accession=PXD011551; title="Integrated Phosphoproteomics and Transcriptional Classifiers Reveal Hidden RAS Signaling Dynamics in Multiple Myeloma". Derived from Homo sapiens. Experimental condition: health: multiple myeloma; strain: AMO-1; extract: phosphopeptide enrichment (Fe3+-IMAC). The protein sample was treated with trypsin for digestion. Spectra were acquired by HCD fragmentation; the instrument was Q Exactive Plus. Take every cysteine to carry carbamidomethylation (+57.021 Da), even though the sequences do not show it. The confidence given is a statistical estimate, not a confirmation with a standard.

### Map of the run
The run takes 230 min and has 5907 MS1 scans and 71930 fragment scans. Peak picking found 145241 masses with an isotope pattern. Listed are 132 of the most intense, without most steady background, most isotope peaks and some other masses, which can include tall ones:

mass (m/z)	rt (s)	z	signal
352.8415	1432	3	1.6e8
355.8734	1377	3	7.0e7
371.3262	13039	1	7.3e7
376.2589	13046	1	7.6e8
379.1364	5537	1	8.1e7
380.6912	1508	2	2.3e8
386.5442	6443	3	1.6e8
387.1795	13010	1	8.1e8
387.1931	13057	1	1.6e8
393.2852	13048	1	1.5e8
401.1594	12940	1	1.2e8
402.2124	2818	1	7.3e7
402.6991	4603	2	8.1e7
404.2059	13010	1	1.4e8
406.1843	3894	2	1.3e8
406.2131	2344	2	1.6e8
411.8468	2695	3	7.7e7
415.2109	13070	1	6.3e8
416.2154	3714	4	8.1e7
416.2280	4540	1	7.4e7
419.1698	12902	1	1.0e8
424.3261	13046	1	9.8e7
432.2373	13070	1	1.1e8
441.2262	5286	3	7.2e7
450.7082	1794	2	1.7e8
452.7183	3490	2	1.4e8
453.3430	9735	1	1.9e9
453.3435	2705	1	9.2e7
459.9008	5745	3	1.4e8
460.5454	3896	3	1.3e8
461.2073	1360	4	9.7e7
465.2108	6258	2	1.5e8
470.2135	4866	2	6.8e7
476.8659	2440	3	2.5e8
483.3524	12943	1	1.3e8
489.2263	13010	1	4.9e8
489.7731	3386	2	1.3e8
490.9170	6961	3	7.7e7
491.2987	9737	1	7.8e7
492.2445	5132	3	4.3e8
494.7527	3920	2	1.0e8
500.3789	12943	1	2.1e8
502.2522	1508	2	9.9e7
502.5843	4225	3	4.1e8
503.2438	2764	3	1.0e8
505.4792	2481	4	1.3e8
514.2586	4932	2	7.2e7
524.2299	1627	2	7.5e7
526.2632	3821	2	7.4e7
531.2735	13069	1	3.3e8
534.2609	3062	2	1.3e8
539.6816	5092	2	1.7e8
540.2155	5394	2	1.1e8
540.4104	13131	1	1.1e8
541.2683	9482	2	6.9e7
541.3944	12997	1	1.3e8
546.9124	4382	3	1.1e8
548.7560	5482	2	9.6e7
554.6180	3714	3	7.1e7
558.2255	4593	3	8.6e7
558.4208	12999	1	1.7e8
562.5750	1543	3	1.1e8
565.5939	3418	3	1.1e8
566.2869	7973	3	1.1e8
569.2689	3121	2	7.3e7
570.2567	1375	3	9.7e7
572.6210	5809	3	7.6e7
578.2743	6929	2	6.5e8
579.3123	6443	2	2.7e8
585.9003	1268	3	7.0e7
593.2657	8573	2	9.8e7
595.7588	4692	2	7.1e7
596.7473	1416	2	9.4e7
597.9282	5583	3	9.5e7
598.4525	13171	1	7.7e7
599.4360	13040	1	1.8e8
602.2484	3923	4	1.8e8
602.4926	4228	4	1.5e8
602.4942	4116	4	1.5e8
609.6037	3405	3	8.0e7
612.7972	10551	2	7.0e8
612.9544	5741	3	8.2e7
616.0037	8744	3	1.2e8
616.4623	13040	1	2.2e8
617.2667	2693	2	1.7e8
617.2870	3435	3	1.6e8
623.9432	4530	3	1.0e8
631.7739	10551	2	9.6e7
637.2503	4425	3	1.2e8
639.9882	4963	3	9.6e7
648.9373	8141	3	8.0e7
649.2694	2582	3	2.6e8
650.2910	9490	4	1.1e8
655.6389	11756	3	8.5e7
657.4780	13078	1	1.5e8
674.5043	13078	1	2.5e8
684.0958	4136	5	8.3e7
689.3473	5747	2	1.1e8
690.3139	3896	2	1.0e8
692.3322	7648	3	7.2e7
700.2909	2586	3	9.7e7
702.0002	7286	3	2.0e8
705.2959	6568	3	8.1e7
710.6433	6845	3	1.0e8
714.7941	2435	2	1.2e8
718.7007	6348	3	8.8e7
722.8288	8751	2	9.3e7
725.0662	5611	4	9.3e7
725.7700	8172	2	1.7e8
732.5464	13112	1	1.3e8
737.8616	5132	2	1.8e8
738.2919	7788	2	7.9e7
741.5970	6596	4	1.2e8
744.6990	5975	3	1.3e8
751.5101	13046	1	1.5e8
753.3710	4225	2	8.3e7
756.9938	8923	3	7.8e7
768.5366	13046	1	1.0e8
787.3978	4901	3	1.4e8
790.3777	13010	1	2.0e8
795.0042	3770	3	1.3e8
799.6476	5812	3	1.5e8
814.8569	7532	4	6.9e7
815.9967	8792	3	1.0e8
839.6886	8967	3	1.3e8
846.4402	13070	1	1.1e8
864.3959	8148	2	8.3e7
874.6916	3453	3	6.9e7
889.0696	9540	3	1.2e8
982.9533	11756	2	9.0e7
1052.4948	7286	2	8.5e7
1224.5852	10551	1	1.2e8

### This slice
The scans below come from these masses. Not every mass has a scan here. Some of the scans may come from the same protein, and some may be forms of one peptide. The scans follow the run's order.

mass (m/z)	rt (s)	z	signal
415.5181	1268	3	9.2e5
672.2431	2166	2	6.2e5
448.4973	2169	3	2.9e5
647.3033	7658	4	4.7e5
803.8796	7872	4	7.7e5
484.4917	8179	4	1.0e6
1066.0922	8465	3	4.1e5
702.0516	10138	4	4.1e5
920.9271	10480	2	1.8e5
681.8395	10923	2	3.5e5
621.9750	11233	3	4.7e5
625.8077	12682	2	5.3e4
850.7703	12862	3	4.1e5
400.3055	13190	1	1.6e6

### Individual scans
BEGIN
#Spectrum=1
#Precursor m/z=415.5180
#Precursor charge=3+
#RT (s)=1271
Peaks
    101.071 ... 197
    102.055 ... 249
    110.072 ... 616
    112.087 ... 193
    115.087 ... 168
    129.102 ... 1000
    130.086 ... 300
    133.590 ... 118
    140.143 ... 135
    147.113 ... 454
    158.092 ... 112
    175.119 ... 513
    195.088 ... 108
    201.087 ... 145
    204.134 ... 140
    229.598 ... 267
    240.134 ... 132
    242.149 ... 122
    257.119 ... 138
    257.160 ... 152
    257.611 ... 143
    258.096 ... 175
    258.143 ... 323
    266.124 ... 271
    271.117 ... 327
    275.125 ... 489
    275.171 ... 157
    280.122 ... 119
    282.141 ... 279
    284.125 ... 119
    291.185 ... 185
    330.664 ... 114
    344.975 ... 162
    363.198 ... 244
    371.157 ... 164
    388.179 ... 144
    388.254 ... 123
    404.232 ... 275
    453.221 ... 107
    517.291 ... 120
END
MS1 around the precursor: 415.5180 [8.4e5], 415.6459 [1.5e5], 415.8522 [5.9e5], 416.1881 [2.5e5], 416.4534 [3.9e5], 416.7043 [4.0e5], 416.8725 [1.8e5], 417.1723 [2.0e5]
Assigned peaks: 147.113 = y1 +K | 275.171 = y2 +Q | 388.254 = y3 +L | 275.125 = b2 +HH | 195.088 = b3^2 +N | 129.102 = y1-18 | 130.086 = y1-17 | 257.160 = y2-18 | 258.143 = y2-17 | 371.157 = b3-18 | 229.598 = b4-98^2 | 280.122 = b5-98^2 | 101.071 = immonium Q | 102.055 = immonium E | 110.072 = immonium H
Likeliest peptide: HHNS[+79.9663]TAELQK (very likely) or HHNST[+79.9663]AELQK (long shot)
Same sequence; the site is what is uncertain.
From: Multidrug resistance-associated protein 1 (ABCC1, P33527)

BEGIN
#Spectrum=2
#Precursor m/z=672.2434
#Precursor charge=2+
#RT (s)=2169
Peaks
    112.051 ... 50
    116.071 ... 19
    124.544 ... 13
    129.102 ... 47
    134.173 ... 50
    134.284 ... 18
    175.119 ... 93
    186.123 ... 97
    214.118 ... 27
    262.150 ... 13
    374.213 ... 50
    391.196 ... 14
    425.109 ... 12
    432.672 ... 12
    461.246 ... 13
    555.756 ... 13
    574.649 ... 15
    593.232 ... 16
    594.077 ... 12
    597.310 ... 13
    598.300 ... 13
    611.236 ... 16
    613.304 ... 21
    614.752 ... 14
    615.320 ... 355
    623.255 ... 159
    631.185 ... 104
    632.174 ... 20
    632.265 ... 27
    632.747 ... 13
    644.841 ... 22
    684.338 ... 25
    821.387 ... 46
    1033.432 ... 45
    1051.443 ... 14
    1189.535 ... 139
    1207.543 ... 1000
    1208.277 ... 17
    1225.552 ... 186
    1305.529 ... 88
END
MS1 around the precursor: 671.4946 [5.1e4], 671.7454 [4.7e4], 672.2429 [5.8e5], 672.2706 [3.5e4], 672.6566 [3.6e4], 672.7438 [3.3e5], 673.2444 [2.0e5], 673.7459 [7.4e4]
Assigned peaks: 175.119 = y1 +R | 374.213 = y4 +GAA | 461.246 = y5 +S | 615.320 = y7 +PG | 425.109 = b4 | 597.310 = y7-18 | 684.338 = y8-98 | 631.185 = b6-98 | 623.255 = precursor-98^2
Likeliest peptide: AS[+79.9663]GEHS[+79.9663]PGSGAAR (near certain)
From: Aminopeptidase B (RNPEP, Q9H4A4)

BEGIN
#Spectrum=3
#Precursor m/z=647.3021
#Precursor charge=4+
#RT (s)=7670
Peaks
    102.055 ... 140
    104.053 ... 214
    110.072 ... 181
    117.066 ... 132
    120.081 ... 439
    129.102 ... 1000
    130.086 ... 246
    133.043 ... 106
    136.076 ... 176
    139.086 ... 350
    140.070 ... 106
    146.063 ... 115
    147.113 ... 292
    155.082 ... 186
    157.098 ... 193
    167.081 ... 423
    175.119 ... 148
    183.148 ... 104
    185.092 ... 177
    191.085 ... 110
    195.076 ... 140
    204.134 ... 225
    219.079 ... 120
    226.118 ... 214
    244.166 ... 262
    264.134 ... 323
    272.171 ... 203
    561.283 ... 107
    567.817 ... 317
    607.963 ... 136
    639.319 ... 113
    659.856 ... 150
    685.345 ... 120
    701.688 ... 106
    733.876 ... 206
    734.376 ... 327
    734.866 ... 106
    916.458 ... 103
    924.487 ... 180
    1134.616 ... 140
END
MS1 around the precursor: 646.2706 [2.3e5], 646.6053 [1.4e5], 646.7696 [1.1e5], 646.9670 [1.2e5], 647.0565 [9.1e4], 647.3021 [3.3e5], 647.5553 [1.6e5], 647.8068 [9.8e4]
Assigned peaks: 147.113 = y1 +K | 924.487 = y8 | 1134.616 = y10 +PI | 567.817 = y10^2 | 659.856 = y12^2 +PS | 219.079 = b2 +MS | 129.102 = y1-18 | 130.086 = y1-17 | 191.085 = a2 | 102.055 = immonium E | 104.053 = immonium M | 110.072 = immonium H | 133.043 = immonium C(cam)
Likeliest peptide: MSSPPSS[+79.9663]PQKCPSPINEHNGLIK as its M+1 isotope (long shot) or MSS[+79.9663]PPSSPQKCPSPINEHNGLIK as its M+1 isotope (long shot) or MSSPPS[+79.9663]SPQKCPSPINEHNGLIK as its M+1 isotope (long shot)
Same sequence; the site is what is uncertain.
From: Fibronectin type-III domain-containing protein 3A (FNDC3A, Q9Y2H6), if the peptide is right

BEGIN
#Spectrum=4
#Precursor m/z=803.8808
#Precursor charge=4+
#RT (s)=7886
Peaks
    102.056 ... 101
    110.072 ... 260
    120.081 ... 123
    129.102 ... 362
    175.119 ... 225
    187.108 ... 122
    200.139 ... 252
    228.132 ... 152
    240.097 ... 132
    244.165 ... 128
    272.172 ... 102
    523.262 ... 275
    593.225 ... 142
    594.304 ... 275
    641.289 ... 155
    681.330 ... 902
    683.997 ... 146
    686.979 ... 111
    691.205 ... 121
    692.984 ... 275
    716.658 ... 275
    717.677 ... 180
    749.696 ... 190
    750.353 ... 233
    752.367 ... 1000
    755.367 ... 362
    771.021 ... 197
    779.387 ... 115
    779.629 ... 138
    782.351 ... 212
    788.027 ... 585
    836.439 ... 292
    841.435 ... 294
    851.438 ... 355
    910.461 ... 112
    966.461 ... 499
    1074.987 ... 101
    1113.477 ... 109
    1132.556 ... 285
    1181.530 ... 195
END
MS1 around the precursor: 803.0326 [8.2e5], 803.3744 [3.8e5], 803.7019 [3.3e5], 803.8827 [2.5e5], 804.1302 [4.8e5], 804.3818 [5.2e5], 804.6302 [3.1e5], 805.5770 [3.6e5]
Assigned peaks: 175.119 = y1 +R | 523.262 = y4 +SNF | 594.304 = y5 +A | 681.330 = y6 +S | 752.367 = y7 +A | 851.438 = y8 +V | 966.461 = y9 +D | 841.435 = y25^3 | 691.205 = b6 | 692.984 = b20^3 | 716.658 = b21^3 +A | 1181.530 = b23^2 +VD | 788.027 = b23^3 | 240.097 = b3-98 | 593.225 = b6-98 | 1132.556 = b23-98^2 | 779.387 = precursor-98^4 | 102.056 = immonium E | 110.072 = immonium H | 120.081 = immonium F
Likeliest peptide: [+42.0106]-AS[+79.9663]GEHSPGSGAARRPLHSAQAVDVASASNFR (toss-up) or [+42.0106]-ASGEHS[+79.9663]PGSGAARRPLHSAQAVDVASASNFR (long shot)
Same sequence; the site is what is uncertain.
From: Aminopeptidase B (RNPEP, Q9H4A4)

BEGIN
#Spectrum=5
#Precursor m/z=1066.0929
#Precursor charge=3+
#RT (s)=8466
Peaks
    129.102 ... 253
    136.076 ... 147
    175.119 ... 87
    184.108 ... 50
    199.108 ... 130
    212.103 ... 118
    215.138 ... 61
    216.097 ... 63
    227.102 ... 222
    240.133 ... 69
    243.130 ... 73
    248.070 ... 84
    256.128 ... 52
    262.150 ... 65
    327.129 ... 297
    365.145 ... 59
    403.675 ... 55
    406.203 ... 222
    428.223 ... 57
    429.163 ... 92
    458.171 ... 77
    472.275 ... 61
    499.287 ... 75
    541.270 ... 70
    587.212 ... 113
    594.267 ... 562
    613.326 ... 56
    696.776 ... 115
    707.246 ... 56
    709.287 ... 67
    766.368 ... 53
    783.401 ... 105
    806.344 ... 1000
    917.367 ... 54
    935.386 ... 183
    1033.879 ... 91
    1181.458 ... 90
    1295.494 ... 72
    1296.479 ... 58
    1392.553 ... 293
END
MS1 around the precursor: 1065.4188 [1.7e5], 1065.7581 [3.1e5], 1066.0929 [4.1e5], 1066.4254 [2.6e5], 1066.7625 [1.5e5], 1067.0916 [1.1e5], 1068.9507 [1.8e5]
Assigned peaks: 175.119 = y1 +R | 262.150 = y2 +S | 406.203 = y4 +GS | 594.267 = y6 +GM | 709.287 = y7 +D | 806.344 = y8 +P | 403.675 = y8^2 | 935.386 = y9 +E | 1181.458 = y11 +DM | 1295.494 = y12 +N | 1392.553 = y13 +P | 696.776 = y13^2 | 243.130 = b2 +LE | 499.287 = b4 +KQ | 613.326 = b5 +N | 917.367 = y9-18 | 783.401 = b7-98 | 215.138 = a2 | 184.108 = internal PN-28 | 199.108 = internal TP | 212.103 = internal PN | 216.097 = internal NT | 227.102 = internal PE | 327.129 = internal PND | 429.163 = internal PESD | 458.171 = internal PNDM | 587.212 = internal PNDME | 707.246 = internal PESDYD | 136.076 = immonium Y
Likeliest peptide: LEKQNST[+79.9663]PESDYDNTPNDMEPDGMGSSR as its M+2 isotope (toss-up) or LEKQNS[+79.9663]TPESDYDNTPNDMEPDGMGSSR as its M+2 isotope (long shot) or LEKQNSTPESDYDNT[+79.9663]PNDMEPDGMGSSR as its M+2 isotope (long shot) or LEKQNSTPES[+79.9663]DYDNTPNDMEPDGMGSSR as its M+2 isotope (long shot)
Same sequence; the site is what is uncertain.
From: ARF GTPase-activating protein GIT2 (GIT2, Q14161)

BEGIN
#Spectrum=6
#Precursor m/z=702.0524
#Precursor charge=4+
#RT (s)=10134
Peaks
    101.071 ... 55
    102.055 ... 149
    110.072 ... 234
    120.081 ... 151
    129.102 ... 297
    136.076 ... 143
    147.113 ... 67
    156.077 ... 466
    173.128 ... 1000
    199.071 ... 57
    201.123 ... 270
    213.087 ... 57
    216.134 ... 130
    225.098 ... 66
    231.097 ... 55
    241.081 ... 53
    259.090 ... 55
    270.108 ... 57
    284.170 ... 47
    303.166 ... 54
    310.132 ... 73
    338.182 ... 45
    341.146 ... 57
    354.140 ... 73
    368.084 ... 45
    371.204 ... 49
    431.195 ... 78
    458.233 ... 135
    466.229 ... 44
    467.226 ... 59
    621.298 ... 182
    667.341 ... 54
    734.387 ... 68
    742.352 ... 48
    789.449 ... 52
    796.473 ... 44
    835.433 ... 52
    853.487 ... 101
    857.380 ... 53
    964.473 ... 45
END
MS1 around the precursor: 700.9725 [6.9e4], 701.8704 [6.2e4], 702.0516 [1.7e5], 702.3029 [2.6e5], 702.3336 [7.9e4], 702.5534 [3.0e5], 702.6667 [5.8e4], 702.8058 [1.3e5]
Assigned peaks: 156.077 = y1 +H | 284.170 = y2 +K | 371.204 = y3 +S | 458.233 = y4 +S | 621.298 = y5 +Y | 734.387 = y6 +L | 835.433 = y7 +T | 964.473 = y8 +E | 201.123 = b2 +SL | 667.341 = b6 | 173.128 = a2 | 213.087 = internal TE-18 | 216.134 = internal SK | 225.098 = internal SH | 231.097 = internal TE | 241.081 = internal EE-18 | 259.090 = internal EE | 303.166 = internal SSK | 338.182 = internal LSH | 354.140 = internal SHE | 466.229 = internal YSSK | 467.226 = internal LSHE | 101.071 = immonium Q | 102.055 = immonium E | 110.072 = immonium H | 120.081 = immonium F | 136.076 = immonium Y
Likeliest peptide: SLLSHEFQDET[+79.9663]DTEEETLYSSKH (toss-up) or SLLSHEFQDETDT[+79.9663]EEETLYSSKH (toss-up)
Same sequence; the site is what is uncertain.
From: Carboxypeptidase D (CPD, O75976)

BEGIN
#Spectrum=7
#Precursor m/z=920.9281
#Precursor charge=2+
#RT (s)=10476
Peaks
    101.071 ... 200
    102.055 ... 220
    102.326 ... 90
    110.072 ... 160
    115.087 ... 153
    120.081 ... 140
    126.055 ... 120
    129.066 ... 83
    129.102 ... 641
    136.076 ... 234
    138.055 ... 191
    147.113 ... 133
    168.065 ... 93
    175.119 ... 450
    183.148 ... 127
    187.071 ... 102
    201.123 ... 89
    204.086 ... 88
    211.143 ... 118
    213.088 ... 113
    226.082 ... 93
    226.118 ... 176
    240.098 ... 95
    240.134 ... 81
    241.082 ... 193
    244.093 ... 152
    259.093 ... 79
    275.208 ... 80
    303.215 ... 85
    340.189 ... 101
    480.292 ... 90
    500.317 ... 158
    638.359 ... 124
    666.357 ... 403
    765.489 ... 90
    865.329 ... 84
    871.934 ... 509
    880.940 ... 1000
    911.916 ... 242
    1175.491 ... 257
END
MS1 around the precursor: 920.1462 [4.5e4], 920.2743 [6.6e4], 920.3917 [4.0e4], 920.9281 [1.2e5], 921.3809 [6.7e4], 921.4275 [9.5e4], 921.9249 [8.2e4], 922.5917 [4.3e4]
Assigned peaks: 175.119 = y1 +R | 865.329 = y6 | 1175.491 = y9 +PNV | 480.292 = b4 | 666.357 = b6 +GE | 638.359 = a6 | 871.934 = precursor-98^2 | 911.916 = precursor-18^2 | 101.071 = immonium Q | 102.055 = immonium E | 136.076 = immonium Y
Likeliest peptide: [-17.0265]-QLVRGEPNVSY[+79.9663]ICSR (toss-up) or [-17.0265]-QLVRGEPNVSYICS[+79.9663]R (toss-up) or [-17.0265]-QLVRGEPNVS[+79.9663]YICSR (long shot)
Same sequence; the site is what is uncertain.
From: Glycogen synthase kinase-3 alpha (GSK3A, P49840) (or a close relative)

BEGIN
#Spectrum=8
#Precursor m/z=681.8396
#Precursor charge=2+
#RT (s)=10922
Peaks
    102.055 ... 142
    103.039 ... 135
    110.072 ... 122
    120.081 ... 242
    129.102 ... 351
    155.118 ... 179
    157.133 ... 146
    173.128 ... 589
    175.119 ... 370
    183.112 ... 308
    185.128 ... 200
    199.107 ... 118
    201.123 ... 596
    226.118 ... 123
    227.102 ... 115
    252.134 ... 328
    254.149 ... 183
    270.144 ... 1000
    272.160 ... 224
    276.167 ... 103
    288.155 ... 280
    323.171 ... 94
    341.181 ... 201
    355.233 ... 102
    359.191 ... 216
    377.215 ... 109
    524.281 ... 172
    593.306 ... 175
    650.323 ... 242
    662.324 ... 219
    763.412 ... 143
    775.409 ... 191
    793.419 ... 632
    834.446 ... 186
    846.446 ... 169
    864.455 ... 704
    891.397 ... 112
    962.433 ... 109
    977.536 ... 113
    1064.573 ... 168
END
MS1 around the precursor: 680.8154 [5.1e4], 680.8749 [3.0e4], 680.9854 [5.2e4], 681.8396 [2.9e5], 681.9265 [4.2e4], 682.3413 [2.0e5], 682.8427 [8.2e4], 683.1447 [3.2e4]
Assigned peaks: 175.119 = y1 +R | 276.167 = y2 +T | 377.215 = y3 +T | 524.281 = y4 +F | 891.397 = y7 +LSS[+79.9663] | 962.433 = y8 +A | 201.123 = b2 +LS | 288.155 = b3 +S | 593.306 = y5-98 | 793.419 = y7-98 | 864.455 = y8-98 | 977.536 = y9-98 | 1064.573 = y10-98 | 183.112 = b2-18 | 270.144 = b3-18 | 173.128 = a2 | 157.133 = internal LA-28 | 185.128 = internal LA | 254.149 = internal SLA-18 | 272.160 = internal SLA | 359.191 = internal SSLA | 120.081 = immonium F
Likeliest peptide: LSSLALSS[+79.9663]FTTR (very likely) or LSSLALS[+79.9663]SFTTR (long shot)
Same sequence; the site is what is uncertain.
From: Phospholipid-transporting ATPase ID (ATP8B2, P98198)

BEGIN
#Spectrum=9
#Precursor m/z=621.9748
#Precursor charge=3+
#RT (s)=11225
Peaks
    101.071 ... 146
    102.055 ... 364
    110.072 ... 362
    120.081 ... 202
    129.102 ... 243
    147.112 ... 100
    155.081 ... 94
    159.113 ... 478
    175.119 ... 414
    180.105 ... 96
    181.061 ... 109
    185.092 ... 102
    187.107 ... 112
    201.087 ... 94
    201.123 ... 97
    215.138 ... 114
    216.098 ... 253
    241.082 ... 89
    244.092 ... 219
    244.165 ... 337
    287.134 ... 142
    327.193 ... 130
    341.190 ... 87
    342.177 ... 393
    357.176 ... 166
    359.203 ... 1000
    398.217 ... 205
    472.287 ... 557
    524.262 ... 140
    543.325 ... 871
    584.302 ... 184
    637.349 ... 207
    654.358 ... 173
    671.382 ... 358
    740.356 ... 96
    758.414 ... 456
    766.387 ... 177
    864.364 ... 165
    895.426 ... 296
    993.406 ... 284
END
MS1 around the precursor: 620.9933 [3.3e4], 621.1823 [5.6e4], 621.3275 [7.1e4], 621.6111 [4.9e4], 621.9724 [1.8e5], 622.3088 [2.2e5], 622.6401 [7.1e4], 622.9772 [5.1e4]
Assigned peaks: 175.119 = y1 +R | 359.203 = y3 +PS | 180.105 = y3^2 | 472.287 = y4 +L | 543.325 = y5 +A | 671.382 = y6 +Q | 758.414 = y7 +S | 398.217 = b3 +LFH | 864.364 = b7 | 993.406 = b8 +E | 341.190 = y3-18 | 342.177 = y3-17 | 654.358 = y6-17 | 327.193 = y6-18^2 | 524.262 = b5-98 | 637.349 = b6-98 | 766.387 = b7-98 | 895.426 = b8-98 | 185.092 = internal PS | 201.123 = internal LS | 216.098 = internal SQ | 287.134 = internal SQA | 101.071 = immonium Q | 102.055 = immonium E | 110.072 = immonium H | 120.081 = immonium F
Likeliest peptide: LFHGS[+79.9663]LEELSQALPSR (near certain)
From: Rho GTPase-activating protein 9 (ARHGAP9, Q9BRR9)

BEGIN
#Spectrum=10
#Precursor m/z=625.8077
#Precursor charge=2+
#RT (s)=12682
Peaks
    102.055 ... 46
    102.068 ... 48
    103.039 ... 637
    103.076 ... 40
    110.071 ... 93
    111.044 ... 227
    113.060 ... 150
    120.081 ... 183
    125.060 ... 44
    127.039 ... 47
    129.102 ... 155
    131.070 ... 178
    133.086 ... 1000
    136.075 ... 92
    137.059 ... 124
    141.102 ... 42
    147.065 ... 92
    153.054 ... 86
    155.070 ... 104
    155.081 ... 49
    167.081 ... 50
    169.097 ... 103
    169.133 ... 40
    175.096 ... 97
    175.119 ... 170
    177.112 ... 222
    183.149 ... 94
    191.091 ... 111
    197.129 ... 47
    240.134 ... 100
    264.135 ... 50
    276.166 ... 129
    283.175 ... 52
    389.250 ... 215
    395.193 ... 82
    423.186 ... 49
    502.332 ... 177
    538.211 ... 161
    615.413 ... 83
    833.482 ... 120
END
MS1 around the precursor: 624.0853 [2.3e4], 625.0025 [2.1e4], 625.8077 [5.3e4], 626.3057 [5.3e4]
Assigned peaks: 175.119 = y1 +R | 276.166 = y2 +T | 389.250 = y3 +L | 502.332 = y4 +L | 615.413 = y5 +L | 423.186 = b4-98 | 538.211 = b5-98 | 197.129 = a2 | 102.055 = immonium E
Likeliest peptide: [-17.0265]-QLS[+79.9663]EDLLLTR (near certain)
From: Coiled-coil domain-containing protein 69 (CCDC69, A6NI79)

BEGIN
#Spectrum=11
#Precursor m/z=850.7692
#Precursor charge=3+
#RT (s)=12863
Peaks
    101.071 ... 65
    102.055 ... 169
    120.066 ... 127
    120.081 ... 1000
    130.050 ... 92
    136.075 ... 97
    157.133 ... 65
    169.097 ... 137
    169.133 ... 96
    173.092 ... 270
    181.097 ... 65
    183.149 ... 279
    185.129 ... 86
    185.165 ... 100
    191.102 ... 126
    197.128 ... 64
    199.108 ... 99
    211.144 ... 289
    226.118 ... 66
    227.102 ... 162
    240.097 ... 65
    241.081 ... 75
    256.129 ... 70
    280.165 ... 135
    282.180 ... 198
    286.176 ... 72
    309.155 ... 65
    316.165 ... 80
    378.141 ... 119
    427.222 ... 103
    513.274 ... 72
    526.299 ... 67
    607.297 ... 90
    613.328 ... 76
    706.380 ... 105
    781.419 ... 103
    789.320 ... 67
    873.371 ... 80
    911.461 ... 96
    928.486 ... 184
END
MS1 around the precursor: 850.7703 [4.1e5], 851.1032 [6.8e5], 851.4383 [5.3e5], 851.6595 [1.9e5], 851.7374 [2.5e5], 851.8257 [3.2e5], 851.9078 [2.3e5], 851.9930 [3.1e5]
Assigned peaks: 120.066 = y1 +T | 191.102 = y2 +A | 526.299 = b6 | 613.328 = b7 +S | 781.419 = b9 +PA | 928.486 = b10 +F | 102.055 = y1-18 | 173.092 = y2-18 | 286.176 = y3-18 | 911.461 = b10-17 | 185.165 = a2 | 157.133 = internal LA-28 | 169.097 = internal PA | 169.133 = internal PV-28 | 181.097 = internal PT-18 | 183.149 = internal PL-28 | 185.129 = internal LA | 197.128 = internal PV | 199.108 = internal PT | 211.144 = internal PL | 256.129 = internal ASP | 282.180 = internal PLA | 316.165 = internal PAF | 378.141 = internal PVT[+79.9663] | 427.222 = internal PTEV | 120.081 = immonium F
Likeliest peptide: VLGANASPAFPLAPVT[+79.9663]PTEVSFLAT (likely) or VLGANASPAFPLAPVTPTEVS[+79.9663]FLAT (long shot) or VLGANASPAFPLAPVTPT[+79.9663]EVSFLAT (long shot)
Same sequence; the site is what is uncertain.
From: Coiled-coil domain-containing protein 69 (CCDC69, A6NI79)

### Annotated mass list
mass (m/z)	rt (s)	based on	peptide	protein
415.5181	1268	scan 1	HHNS[+79.9663]TAELQK (site uncertain)	ABCC1
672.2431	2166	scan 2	AS[+79.9663]GEHS[+79.9663]PGSGAAR	RNPEP
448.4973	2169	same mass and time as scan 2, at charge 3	AS[+79.9663]GEHS[+79.9663]PGSGAAR	RNPEP
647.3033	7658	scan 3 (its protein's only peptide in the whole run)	MSSPPSS[+79.9663]PQKCPSPINEHNGLIK as its M+1 isotope (only a guess)	FNDC3A, if the peptide is right (rests on one peptide)
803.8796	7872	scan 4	[+42.0106]-AS[+79.9663]GEHSPGSGAARRPLHSAQAVDVASASNFR (site uncertain)	RNPEP
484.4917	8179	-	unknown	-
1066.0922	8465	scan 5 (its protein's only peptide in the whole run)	LEKQNST[+79.9663]PESDYDNTPNDMEPDGMGSSR as its M+2 isotope (site uncertain)	GIT2 (rests on one peptide)
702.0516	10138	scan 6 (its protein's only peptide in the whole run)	SLLSHEFQDET[+79.9663]DTEEETLYSSKH (site uncertain)	CPD (rests on one peptide)
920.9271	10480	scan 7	[-17.0265]-QLVRGEPNVSY[+79.9663]ICSR (site uncertain)	GSK3A (or a close relative)
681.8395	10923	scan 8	LSSLALSS[+79.9663]FTTR (site uncertain)	ATP8B2
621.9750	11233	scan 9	LFHGS[+79.9663]LEELSQALPSR	ARHGAP9
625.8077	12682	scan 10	[-17.0265]-QLS[+79.9663]EDLLLTR	CCDC69
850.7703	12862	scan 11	VLGANASPAFPLAPVT[+79.9663]PTEVSFLAT (site uncertain)	CCDC69
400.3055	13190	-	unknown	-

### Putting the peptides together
- Scans 2 and 4: 2 peptides of Aminopeptidase B (RNPEP, Q9H4A4). These scans cover residues 2-32 of its 650 residues.
- Scans 10 and 11: 2 peptides of Coiled-coil domain-containing protein 69 (CCDC69, A6NI79). These scans cover residues 239-248 and 272-296 of its 296 residues.